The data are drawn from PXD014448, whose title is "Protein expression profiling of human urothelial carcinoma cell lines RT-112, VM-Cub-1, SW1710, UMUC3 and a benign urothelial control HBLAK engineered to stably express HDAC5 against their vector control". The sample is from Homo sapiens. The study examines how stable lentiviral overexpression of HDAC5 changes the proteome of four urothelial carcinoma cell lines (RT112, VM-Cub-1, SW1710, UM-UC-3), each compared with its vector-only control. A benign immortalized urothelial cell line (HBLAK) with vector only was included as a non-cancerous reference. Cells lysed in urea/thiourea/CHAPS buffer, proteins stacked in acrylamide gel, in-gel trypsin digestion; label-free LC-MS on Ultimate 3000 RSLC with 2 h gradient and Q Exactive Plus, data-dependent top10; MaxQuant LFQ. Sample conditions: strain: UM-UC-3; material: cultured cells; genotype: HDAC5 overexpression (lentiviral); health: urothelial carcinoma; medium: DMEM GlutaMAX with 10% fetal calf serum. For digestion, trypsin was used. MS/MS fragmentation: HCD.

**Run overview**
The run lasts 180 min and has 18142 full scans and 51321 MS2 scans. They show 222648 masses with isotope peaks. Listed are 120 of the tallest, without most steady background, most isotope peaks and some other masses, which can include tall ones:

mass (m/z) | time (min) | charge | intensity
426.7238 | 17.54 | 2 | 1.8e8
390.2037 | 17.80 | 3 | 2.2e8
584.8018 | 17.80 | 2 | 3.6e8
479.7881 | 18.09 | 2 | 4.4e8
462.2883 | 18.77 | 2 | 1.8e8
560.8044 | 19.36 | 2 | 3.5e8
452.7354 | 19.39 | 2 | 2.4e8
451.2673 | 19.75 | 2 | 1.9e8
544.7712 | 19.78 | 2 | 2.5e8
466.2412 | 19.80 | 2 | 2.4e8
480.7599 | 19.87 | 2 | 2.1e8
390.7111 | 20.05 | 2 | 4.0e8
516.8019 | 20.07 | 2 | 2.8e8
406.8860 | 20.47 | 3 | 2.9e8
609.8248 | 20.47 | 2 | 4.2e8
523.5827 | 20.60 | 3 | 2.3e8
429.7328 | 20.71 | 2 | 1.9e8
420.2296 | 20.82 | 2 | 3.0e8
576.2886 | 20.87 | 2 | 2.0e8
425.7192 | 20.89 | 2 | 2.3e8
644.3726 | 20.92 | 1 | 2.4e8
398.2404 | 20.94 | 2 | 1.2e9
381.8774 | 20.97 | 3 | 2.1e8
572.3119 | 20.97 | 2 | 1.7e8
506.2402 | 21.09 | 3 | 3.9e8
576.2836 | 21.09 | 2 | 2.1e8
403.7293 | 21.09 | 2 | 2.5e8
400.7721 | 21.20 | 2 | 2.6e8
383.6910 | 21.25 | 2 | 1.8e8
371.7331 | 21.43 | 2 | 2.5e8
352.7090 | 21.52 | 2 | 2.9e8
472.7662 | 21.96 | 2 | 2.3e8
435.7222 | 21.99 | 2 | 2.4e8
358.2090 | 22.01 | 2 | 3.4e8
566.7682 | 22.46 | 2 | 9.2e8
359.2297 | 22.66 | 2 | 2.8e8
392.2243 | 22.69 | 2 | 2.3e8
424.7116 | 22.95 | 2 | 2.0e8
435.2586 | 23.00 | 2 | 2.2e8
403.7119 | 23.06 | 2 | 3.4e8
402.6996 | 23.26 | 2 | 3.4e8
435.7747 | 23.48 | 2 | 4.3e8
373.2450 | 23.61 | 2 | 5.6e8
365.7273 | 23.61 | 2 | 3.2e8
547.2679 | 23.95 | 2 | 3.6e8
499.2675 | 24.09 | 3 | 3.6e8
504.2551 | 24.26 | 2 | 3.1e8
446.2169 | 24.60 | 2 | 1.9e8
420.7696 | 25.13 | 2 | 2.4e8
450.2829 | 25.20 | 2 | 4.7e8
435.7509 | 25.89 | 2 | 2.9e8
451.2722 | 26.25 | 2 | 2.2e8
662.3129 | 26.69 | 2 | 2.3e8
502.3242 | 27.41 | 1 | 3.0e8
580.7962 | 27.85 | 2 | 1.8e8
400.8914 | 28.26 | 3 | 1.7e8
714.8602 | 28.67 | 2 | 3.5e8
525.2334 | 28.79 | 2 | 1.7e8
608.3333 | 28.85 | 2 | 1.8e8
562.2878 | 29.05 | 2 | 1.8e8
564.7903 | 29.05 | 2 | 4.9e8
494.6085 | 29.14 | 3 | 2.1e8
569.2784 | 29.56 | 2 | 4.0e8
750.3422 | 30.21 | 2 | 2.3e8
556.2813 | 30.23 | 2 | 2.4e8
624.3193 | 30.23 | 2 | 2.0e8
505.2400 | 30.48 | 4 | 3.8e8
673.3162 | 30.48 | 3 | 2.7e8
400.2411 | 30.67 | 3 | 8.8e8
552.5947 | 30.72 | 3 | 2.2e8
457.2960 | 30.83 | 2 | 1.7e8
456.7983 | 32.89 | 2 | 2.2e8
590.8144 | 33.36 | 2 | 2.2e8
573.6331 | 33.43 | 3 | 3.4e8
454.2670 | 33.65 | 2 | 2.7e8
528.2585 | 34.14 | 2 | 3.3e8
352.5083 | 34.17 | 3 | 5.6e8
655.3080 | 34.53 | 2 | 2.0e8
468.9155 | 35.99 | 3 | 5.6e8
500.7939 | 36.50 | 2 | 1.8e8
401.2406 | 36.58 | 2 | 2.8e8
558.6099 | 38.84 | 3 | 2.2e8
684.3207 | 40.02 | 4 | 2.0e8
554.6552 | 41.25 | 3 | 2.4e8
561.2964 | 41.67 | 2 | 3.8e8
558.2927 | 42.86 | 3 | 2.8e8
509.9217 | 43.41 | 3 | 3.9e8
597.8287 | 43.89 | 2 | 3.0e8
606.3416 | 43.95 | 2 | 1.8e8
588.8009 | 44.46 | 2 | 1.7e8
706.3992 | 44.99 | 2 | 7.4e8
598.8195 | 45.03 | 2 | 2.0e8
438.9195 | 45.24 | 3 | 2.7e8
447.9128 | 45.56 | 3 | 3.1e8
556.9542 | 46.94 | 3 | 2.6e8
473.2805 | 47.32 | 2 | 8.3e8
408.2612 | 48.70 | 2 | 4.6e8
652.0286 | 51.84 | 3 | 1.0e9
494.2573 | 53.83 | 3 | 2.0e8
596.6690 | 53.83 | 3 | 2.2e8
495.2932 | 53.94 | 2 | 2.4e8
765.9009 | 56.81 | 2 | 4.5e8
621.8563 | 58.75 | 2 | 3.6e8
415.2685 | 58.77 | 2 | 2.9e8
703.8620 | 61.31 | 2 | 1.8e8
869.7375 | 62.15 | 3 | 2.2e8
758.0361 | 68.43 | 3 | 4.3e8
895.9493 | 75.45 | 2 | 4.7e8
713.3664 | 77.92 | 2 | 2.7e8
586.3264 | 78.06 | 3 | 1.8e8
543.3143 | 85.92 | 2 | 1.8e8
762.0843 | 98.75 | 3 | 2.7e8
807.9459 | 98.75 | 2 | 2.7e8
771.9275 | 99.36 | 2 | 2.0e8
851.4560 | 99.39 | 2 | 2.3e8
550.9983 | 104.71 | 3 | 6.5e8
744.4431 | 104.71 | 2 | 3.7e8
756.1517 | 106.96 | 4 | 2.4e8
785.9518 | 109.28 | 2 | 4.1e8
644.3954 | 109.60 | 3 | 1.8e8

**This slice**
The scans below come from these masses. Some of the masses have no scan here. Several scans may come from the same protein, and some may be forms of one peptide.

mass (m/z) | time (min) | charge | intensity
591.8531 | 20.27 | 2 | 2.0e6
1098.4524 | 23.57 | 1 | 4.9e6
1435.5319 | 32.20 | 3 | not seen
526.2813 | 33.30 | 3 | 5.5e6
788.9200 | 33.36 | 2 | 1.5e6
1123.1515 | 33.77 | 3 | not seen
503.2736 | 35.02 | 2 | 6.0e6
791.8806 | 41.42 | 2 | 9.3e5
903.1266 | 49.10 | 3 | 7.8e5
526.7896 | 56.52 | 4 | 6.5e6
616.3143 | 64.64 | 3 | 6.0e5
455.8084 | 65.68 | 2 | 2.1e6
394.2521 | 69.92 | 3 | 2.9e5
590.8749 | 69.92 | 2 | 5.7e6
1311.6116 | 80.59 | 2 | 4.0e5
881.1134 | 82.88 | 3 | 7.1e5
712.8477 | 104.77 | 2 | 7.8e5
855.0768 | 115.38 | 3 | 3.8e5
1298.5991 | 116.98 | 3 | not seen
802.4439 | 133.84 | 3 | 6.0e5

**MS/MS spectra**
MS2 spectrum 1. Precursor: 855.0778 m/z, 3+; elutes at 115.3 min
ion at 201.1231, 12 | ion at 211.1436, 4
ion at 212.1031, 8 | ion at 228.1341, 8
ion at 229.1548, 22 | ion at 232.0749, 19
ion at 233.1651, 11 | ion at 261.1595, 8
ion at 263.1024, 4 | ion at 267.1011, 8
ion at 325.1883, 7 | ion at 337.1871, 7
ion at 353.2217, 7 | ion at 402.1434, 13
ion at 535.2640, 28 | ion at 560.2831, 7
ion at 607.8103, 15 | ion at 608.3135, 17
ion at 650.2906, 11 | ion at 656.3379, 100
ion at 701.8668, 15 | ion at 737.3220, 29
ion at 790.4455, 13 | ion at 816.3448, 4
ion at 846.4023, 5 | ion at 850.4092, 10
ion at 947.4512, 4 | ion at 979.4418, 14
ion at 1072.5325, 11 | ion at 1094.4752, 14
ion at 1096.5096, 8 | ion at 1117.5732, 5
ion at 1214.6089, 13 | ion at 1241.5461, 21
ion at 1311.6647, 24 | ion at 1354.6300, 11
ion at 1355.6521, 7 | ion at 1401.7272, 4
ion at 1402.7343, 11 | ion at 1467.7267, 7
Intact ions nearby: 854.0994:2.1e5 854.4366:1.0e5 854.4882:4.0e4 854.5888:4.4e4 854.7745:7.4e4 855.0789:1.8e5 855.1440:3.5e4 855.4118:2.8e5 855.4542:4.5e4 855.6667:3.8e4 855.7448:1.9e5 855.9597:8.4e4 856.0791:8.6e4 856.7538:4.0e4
Best hit: AC[Carbamidomethyl]STPPGPQTVLIFDELSDSLC[Carbamidomethyl]R - 99%
Peaks accounted for:
y4 535.2640
y5 +D 650.2906
y6 +S 737.3220
y7 +L 850.4092
y8 +E 979.4418
y9 +D 1094.4752
y10 +F 1241.5461
y11 +I 1354.6300
y12 +L 1467.7267
y19^2+ 1072.5325
b2 +AC[Carbamidomethyl] 232.0749
b11 1096.5096
b4-H2O 402.1434

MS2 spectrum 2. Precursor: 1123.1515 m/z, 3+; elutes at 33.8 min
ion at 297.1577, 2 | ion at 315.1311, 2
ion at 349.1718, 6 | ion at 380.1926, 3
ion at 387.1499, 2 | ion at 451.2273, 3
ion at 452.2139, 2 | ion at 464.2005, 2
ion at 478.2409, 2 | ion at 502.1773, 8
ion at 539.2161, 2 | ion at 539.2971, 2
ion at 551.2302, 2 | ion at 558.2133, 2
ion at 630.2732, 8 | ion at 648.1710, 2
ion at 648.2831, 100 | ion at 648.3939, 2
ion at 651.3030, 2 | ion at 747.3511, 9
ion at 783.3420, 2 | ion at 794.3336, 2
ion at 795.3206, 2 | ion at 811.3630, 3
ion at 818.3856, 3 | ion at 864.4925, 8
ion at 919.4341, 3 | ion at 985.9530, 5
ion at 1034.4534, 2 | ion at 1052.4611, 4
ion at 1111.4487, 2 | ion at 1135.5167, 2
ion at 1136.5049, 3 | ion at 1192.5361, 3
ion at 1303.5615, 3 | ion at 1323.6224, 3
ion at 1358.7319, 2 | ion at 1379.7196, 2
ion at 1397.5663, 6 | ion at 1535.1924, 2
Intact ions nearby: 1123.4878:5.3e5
Best hit: NAEQN[Deamidated]GPVDGQGDNPGPQAAEQGTDTAVPSDSDK - 85%
Peaks accounted for:
y3 +SDK 349.1718
y4 +D 464.2005
y5 +S 551.2302
y6 +P 648.2831
y7 +V 747.3511
y8 +A 818.3856
y9 +T 919.4341
y10 +D 1034.4534
y11 +T 1135.5167
y12 +G 1192.5361
y20^2+ 985.9530
b3 +NAE 315.1311
b5 +QN[Deamidated] 558.2133
b8 +GPV 811.3630
b11 +DGQ 1111.4487
b14 +GDN 1397.5663
y6-H2O 630.2732
y13-NH3 1303.5615
b8-NH3 794.3336
internal PQA 297.1577
internal PGPQ 380.1926
internal PSDS 387.1499
internal PGPQA 451.2273
internal PSDSD 502.1773

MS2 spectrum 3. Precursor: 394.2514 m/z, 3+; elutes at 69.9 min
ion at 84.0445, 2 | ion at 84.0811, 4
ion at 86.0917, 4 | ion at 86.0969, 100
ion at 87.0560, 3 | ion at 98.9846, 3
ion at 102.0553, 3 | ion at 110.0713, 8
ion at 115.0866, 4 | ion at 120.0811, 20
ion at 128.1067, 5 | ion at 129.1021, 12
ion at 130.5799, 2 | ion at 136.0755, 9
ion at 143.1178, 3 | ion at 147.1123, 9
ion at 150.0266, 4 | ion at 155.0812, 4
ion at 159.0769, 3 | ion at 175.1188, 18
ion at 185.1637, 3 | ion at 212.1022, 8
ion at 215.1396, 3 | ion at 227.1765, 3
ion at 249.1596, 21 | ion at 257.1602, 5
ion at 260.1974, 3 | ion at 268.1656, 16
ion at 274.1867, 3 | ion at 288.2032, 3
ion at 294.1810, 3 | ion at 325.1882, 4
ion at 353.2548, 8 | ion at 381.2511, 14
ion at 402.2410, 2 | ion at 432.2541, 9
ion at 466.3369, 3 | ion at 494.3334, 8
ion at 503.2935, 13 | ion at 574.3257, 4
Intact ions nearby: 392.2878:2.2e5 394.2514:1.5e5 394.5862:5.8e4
Best hit: IPGIIIAASAVR - 99%
Peaks accounted for:
y1 +R 175.1188
y2 +V 274.1867
y4 +SA 432.2541
y5 +A 503.2935
y6 +A 574.3257
b3 +IPG 268.1656
b4 +I 381.2511
b5 +I 494.3334
y2-NH3 257.1602
a4 353.2548
a5 466.3369
internal PG 155.0812
internal AS 159.0769
internal II 227.1765
immonium L/I 86.0969

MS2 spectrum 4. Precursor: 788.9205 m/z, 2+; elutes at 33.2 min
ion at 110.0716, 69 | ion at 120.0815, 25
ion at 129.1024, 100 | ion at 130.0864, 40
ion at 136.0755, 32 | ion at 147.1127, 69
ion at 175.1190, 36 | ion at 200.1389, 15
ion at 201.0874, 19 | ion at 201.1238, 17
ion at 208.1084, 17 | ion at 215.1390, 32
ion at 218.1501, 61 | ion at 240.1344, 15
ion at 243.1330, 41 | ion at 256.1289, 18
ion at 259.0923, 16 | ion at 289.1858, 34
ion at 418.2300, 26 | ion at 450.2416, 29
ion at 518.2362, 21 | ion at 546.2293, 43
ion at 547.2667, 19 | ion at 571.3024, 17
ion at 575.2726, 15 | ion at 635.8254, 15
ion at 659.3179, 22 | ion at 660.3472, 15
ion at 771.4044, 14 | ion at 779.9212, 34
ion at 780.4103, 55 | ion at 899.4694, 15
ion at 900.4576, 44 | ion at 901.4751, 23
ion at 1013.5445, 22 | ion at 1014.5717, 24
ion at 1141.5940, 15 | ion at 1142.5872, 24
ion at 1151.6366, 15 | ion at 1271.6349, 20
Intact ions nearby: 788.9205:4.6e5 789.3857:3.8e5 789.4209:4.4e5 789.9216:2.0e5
Best hit: QPAEHLQLLEEAAK - 99%
Peaks accounted for:
y1 +K 147.1127
y2 +A 218.1501
y3 +A 289.1858
y4 +E 418.2300
y5 +E 547.2667
y6 +L 660.3472
y9 +LQL 1014.5717
y10 +H 1151.6366
y1-H2O 129.1024
y1-NH3 130.0864
y2-H2O 200.1389
y2-NH3 201.1238
b2-H2O 208.1084
b5-NH3 546.2293
b6-NH3 659.3179
b8-H2O 899.4694
b8-NH3 900.4576
b8-H2O^2+ 450.2416
b9-NH3 1013.5445
b10-H2O 1141.5940
b10-NH3 1142.5872
b10-H2O^2+ 571.3024
b11-NH3 1271.6349
b11-H2O^2+ 635.8254
parent-H2O^2+ 779.9212
parent-NH3^2+ 780.4103
internal AE 201.0874
internal LE-CO 215.1390
internal LE 243.1330
internal EE 259.0923
immonium H 110.0716

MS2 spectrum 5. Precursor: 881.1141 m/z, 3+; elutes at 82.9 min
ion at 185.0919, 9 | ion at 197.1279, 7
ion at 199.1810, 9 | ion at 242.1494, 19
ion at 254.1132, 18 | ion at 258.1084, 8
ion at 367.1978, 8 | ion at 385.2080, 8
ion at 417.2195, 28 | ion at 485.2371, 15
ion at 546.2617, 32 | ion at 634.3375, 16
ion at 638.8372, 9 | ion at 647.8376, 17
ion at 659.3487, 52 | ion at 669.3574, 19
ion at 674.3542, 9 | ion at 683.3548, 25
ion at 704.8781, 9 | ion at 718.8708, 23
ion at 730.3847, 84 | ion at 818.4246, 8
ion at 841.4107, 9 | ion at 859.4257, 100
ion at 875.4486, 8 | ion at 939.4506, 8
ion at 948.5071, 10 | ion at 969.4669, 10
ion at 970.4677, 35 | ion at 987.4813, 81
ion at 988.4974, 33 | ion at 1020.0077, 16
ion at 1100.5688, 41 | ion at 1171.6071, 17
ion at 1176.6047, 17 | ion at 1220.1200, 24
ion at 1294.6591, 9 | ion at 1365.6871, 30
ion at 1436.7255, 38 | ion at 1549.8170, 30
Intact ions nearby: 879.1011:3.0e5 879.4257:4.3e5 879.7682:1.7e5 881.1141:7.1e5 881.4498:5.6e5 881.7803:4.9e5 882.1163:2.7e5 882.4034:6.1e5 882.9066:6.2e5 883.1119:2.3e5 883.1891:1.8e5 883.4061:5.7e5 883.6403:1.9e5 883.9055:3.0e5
Best hit: none found

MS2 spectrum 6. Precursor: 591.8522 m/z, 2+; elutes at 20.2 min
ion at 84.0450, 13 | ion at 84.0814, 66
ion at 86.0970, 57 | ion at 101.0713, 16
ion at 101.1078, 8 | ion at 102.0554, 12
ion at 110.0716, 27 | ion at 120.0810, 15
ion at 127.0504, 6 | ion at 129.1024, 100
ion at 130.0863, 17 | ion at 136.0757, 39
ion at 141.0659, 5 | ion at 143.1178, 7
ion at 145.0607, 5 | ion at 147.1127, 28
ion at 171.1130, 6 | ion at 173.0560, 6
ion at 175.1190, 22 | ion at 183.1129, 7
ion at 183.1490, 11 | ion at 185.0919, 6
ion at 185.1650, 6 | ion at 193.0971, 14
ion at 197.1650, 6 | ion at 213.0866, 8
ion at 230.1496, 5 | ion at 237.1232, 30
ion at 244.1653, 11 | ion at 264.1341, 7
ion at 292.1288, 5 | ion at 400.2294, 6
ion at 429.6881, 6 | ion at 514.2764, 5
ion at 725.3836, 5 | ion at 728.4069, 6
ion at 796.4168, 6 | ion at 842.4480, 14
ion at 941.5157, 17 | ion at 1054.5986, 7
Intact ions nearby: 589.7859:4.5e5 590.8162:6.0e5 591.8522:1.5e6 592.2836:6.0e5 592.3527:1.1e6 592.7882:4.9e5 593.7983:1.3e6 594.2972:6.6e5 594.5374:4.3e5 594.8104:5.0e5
Best hit: KLVNTINPGAR - 99%
Peaks accounted for:
y1 +R 175.1190
y4 +PGA 400.2294
y5 +N 514.2764
y7 +TI 728.4069
y8 +N 842.4480
y9 +V 941.5157
y10 +L 1054.5986
a1 101.1078
immonium K-NH3 84.0814
immonium L/I 86.0970

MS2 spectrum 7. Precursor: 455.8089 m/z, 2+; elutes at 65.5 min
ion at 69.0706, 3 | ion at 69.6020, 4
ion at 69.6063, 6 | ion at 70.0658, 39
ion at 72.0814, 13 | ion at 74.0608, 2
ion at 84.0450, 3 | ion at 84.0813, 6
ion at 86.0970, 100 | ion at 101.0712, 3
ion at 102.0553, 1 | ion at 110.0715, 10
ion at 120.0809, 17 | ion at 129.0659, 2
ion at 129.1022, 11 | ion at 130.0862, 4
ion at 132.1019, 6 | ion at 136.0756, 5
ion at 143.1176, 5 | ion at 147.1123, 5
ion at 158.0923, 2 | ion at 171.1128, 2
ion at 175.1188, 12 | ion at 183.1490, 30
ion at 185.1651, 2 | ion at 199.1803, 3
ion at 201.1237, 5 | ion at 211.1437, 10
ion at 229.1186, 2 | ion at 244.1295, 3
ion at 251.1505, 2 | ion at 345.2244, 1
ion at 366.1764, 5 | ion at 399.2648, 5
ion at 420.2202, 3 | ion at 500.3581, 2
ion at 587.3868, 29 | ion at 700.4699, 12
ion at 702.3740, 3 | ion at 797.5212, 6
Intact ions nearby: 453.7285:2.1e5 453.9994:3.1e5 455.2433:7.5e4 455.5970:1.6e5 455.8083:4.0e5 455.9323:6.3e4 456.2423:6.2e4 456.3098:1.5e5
Best hit: IPISLVLR - 99%
Peaks accounted for:
y1 +R 175.1188
y4 +LVL 500.3581
y5 +S 587.3868
y6 +I 700.4699
y7 +P 797.5212
y7^2+ 399.2648
b2 +IP 211.1437
y1-NH3 158.0923
a2 183.1490
internal IS 201.1237
immonium P 70.0658
immonium V 72.0814
immonium L/I 86.0970

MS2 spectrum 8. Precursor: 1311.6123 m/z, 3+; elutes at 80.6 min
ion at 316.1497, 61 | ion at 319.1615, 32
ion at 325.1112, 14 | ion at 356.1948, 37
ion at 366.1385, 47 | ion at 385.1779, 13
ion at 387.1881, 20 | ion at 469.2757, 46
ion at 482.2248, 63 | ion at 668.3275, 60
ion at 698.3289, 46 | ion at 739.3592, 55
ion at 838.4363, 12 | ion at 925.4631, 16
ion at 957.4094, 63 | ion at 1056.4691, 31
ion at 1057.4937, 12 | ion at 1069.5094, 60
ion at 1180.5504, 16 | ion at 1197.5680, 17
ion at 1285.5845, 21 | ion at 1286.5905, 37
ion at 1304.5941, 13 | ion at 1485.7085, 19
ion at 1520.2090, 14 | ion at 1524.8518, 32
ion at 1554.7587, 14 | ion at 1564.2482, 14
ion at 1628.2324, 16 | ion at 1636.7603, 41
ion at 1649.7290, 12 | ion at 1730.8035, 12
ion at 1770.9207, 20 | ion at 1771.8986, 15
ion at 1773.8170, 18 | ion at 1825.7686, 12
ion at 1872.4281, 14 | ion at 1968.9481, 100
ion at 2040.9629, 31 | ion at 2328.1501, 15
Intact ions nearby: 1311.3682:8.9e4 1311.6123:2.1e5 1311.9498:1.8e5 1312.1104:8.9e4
Best hit: SEVASSVFSSSSTQGVTNHAPLSGESLTQVGSDC[Carbamidomethyl]YTVR picked at isotope +1 - 25%; alternatively SEVASSVFSSSSTQGVTN[Deamidated]HAPLSGESLTQVGSDC[Carbamidomethyl]YTVR - 20%
Deamidation and a 13C precursor both add about 1 Da.
Peaks accounted for (top candidate):
y5 698.3289
y8 +GSD 957.4094
y9 +V 1056.4691
y11 +TQ 1285.5845
y13 +SL 1485.7085
y18 1968.9481
y31^2+ 1636.7603
b3 +SEV 316.1497
b4 +A 387.1881
y31-NH3^2+ 1628.2324
y11 isotope 1286.5905

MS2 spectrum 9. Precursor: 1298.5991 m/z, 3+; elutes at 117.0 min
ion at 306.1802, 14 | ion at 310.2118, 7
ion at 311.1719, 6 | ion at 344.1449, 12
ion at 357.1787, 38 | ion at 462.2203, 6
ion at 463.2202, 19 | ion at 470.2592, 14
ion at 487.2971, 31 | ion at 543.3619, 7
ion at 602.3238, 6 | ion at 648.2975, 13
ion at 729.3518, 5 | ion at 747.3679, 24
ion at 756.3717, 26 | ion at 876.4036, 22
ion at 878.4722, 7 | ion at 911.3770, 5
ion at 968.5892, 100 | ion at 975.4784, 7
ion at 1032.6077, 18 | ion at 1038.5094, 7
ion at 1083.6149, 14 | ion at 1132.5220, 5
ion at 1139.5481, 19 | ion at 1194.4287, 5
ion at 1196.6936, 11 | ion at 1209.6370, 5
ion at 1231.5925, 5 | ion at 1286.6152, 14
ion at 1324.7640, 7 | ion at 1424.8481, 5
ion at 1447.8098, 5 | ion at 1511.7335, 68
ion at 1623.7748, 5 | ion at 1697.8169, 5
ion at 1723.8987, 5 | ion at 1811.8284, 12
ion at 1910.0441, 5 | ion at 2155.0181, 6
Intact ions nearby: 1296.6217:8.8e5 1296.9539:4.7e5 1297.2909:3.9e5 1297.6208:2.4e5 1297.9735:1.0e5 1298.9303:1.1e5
Best hit: [Carbamidomethyl]-IYEGQVEVTGDEYNVESIDGQPGAFTC[Carbamidomethyl]YLDAGLAR - 40%
Peaks accounted for:
y5 487.2971
y6 +D 602.3238
y8 +YL 878.4722
y9 +C[Carbamidomethyl] 1038.5094
y10 +T 1139.5481
y11 +F 1286.6152
y14 +PGA 1511.7335
y14^2+ 756.3717
y17 +DGQ 1811.8284
b3 +[Carbamidomethyl]-IYE 463.2202
b5 +GQ 648.2975
b6 +V 747.3679
b7 +E 876.4036
b8 +V 975.4784
b6-H2O 729.3518
a2 306.1802
internal QVE 357.1787

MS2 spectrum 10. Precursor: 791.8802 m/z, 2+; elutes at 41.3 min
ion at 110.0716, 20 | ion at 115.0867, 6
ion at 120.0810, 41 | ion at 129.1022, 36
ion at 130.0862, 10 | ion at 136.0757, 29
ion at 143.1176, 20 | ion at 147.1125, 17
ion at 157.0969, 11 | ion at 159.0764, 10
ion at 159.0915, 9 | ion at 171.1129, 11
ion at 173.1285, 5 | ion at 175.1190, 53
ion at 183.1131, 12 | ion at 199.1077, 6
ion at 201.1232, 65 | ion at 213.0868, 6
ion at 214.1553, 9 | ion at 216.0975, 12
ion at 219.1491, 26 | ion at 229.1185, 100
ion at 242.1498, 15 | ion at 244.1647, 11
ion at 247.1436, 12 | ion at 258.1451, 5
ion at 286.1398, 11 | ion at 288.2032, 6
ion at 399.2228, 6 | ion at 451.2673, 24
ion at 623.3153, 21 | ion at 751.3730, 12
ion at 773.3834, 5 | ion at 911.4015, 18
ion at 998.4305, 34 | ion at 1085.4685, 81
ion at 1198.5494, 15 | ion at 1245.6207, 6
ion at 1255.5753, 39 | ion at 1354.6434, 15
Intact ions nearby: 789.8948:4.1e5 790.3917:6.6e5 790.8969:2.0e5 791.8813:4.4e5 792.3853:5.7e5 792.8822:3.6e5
Best hit: VEVGLSSC[Carbamidomethyl]QGDYIR - 99%
Peaks accounted for:
y1 +R 175.1190
y2 +I 288.2032
y3 +Y 451.2673
y5 +GD 623.3153
y6 +Q 751.3730
y7 +C[Carbamidomethyl] 911.4015
y8 +S 998.4305
y9 +S 1085.4685
y10 +L 1198.5494
y11 +G 1255.5753
y12 +V 1354.6434
b2 +VE 229.1185
a2 201.1232
internal VG-CO 129.1022
internal GL-CO 143.1176
internal VG 157.0969
internal GL 171.1129
internal GLS 258.1451
internal EVG 286.1398
internal EVGL 399.2228
immonium Y 136.0757

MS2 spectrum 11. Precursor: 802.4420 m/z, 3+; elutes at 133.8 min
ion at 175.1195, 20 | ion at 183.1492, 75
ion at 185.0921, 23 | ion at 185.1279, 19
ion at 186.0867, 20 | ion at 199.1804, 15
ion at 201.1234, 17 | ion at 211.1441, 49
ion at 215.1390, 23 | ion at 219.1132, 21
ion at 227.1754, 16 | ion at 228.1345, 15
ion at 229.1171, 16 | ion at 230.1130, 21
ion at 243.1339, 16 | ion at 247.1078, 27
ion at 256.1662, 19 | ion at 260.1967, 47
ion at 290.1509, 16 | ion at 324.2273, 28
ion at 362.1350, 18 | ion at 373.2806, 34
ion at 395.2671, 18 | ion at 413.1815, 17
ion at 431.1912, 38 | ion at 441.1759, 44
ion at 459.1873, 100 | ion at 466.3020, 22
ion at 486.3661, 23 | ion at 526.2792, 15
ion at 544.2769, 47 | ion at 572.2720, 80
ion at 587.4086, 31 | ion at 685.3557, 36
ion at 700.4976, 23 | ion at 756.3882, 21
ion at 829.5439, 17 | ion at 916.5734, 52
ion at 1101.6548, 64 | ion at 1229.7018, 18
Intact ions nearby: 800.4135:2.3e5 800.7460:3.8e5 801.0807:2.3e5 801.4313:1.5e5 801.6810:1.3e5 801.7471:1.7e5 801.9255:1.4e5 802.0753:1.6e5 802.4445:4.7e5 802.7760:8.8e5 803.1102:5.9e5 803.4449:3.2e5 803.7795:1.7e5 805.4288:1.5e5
Best hit: [Gln->pyro-Glu]-QYSPLLAAFTTQGQSELTLLLK - 99%
Peaks accounted for:
y2 +LK 260.1967
y3 +L 373.2806
y4 +L 486.3661
y5 +T 587.4086
y6 +L 700.4976
y7 +E 829.5439
y8 +S 916.5734
y10 +GQ 1101.6548
y11 +Q 1229.7018
b3 +[Gln->pyro-Glu]-QYS 362.1350
b4 +P 459.1873
b5 +L 572.2720
b6 +L 685.3557
b7 +A 756.3882
b4-H2O 441.1759
a2 247.1078
a4 431.1912
a5 544.2769
internal PL-CO 183.1492
internal SP 185.0921
internal LA 185.1279
internal QG 186.0867
internal LL-CO 199.1804
internal PL 211.1441
internal LT 215.1390
internal AF 219.1132
internal LL 227.1754
internal TQ 230.1130
internal EL 243.1339
internal LAA 256.1662
internal AAF 290.1509
internal PLL 324.2273
internal PLLA 395.2671
internal PLLAA 466.3020

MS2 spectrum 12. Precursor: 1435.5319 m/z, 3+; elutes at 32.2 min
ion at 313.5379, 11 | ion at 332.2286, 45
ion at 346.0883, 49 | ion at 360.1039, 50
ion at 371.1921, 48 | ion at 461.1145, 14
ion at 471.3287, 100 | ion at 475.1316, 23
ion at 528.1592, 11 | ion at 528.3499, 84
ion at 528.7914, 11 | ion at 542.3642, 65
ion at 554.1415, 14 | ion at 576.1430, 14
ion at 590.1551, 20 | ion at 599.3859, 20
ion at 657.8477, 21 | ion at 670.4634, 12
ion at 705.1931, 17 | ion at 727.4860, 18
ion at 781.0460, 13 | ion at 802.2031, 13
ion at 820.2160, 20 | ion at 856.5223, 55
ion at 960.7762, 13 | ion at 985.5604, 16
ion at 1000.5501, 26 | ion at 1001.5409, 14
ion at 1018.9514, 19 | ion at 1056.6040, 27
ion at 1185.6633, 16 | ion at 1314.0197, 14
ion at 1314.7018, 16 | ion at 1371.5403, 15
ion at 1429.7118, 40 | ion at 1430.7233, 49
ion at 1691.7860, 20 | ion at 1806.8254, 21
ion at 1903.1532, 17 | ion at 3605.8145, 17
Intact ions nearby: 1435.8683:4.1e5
Best hit: no confident match

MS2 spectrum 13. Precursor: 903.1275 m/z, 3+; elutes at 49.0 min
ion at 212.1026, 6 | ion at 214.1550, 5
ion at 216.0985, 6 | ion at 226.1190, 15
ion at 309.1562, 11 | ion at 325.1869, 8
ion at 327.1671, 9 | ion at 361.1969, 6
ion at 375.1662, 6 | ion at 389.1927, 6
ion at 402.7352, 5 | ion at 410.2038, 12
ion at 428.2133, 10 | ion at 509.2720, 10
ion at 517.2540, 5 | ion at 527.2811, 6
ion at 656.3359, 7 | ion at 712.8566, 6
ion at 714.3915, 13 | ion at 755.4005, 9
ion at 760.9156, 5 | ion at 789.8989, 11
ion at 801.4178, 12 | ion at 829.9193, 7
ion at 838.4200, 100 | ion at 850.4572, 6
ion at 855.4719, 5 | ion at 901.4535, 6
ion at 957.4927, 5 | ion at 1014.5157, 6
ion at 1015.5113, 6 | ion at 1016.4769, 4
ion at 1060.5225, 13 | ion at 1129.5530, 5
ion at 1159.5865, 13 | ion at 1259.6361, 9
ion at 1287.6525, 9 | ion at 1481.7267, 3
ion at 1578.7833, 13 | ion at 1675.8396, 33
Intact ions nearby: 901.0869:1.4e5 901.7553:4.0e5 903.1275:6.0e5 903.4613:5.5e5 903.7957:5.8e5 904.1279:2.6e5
Best hit: TPQTVAGYTIPPGHQVC[Carbamidomethyl]VSPTVNQR - 99%
Peaks accounted for:
y6 714.3915
y7 +S 801.4178
y9 +C[Carbamidomethyl]V 1060.5225
y10 +V 1159.5865
y11 +Q 1287.6525
y12^2+ +H 712.8566
y13 +G 1481.7267
y14 +P 1578.7833
y14^2+ 789.8989
y15 +P 1675.8396
y15^2+ 838.4200
b3 +TPQ 327.1671
b4 +T 428.2133
b5 +V 527.2811
y15-NH3^2+ 829.9193
b3-H2O 309.1562
b4-H2O 410.2038
b5-H2O 509.2720
b9-H2O 901.4535
b10-H2O 1014.5157
b10-NH3 1015.5113
internal PQ 226.1190
internal PPGH 389.1927
internal PPGHQ 517.2540

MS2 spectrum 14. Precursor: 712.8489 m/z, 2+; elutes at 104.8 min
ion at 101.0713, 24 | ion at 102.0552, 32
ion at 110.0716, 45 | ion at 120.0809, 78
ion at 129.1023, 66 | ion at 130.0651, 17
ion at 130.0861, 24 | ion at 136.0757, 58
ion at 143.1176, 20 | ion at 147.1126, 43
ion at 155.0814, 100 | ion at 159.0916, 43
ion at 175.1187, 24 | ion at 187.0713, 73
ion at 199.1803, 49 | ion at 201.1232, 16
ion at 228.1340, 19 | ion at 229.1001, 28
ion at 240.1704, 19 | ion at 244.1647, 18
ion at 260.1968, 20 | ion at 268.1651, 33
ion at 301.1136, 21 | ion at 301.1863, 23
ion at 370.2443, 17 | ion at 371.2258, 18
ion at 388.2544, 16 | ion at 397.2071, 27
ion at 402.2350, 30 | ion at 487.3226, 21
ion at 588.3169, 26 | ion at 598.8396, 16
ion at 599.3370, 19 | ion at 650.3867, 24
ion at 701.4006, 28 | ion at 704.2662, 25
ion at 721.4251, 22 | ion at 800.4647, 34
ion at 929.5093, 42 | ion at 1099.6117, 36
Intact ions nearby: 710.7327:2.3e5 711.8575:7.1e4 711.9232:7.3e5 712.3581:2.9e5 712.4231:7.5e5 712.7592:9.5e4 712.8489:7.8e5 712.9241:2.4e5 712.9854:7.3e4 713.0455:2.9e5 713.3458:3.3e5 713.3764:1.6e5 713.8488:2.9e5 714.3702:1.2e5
Best hit: C[Pyro-carbamidomethyl]IGENFAYVQIK - 70%
Peaks accounted for:
y1 +K 147.1126
y2 +I 260.1968
y3 +Q 388.2544
y4 +V 487.3226
y5 +Y 650.3867
y6 +A 721.4251
b6 704.2662
y1-H2O 129.1023
y1-NH3 130.0861
y3-H2O 370.2443
y3-NH3 371.2258
a2 229.1001
internal GEN 301.1136
immonium Q 101.0713
immonium E 102.0552
immonium F 120.0809
immonium Y 136.0757

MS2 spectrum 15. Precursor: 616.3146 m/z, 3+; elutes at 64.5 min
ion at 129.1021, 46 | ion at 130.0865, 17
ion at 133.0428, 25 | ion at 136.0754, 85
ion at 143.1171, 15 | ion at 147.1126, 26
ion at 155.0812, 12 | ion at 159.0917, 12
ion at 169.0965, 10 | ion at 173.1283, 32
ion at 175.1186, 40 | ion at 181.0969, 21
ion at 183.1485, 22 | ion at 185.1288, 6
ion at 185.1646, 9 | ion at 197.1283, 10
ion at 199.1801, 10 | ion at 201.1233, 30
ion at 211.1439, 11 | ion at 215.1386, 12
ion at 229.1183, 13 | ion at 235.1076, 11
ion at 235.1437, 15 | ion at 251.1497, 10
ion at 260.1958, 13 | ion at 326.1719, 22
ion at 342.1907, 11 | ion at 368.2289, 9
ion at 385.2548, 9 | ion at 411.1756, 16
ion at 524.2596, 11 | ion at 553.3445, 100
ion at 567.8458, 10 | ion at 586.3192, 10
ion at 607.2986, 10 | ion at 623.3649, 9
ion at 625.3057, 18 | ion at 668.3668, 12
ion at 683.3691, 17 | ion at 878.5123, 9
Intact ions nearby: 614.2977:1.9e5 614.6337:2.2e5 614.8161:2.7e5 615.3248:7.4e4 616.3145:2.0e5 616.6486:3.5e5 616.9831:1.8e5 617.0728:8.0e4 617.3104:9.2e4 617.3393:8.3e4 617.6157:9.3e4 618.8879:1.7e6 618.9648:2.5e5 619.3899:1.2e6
Best hit: SWHLTPSC[Carbamidomethyl]PLDPAPLR - 99%
Peaks accounted for:
y1 +R 175.1186
y3 +PL 385.2548
y5 +PA 553.3445
y6 +D 668.3668
y8 +PL 878.5123
b3 +SWH 411.1756
b4 +L 524.2596
b5 +T 625.3057
y3-NH3 368.2289
y6-NH3^2+ 326.1719
b5-H2O 607.2986
immonium C(cam) 133.0428
immonium W 159.0917

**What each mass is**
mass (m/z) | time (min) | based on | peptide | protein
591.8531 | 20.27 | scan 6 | KLVNTINPGAR | UPF1
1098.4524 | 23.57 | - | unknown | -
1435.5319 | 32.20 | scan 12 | unknown | -
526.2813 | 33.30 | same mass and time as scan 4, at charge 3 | QPAEHLQLLEEAAK | MCM5
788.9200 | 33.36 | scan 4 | QPAEHLQLLEEAAK | MCM5
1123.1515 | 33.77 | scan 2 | NAEQN[Deamidated]GPVDGQGDNPGPQAAEQGTDTAVPSDSDK | HSPA4
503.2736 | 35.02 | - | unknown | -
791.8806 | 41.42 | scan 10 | VEVGLSSC[Carbamidomethyl]QGDYIR | DHX16
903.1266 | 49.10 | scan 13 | TPQTVAGYTIPPGHQVC[Carbamidomethyl]VSPTVNQR | CYP51A1
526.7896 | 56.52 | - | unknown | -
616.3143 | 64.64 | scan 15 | SWHLTPSC[Carbamidomethyl]PLDPAPLR | IRAK1
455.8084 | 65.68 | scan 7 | IPISLVLR | OXSR1
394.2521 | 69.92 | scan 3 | IPGIIIAASAVR | MCM5
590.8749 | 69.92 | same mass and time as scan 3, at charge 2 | IPGIIIAASAVR | MCM5
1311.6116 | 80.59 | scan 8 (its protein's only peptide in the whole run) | SEVASSVFSSSSTQGVTNHAPLSGESLTQVGSDC[Carbamidomethyl]YTVR picked at isotope +1 (only a guess) | OSBPL11, if the peptide is right (rests on one peptide)
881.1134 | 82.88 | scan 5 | unknown | -
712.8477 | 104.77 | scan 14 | C[Pyro-carbamidomethyl]IGENFAYVQIK (uncertain) | CYP51A1, if the peptide is right
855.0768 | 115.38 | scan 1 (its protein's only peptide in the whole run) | AC[Carbamidomethyl]STPPGPQTVLIFDELSDSLC[Carbamidomethyl]R | MIPEP (rests on one peptide)
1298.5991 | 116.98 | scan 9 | [Carbamidomethyl]-IYEGQVEVTGDEYNVESIDGQPGAFTC[Carbamidomethyl]YLDAGLAR (only a guess) | RPL5, if the peptide is right
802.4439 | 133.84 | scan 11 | [Gln->pyro-Glu]-QYSPLLAAFTTQGQSELTLLLK | BZW1

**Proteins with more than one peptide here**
- Scans 3 and 4: 2 peptides of DNA replication licensing factor MCM5 (MCM5, P33992). These scans cover residues 91-104 and 151-162 of its 734 residues.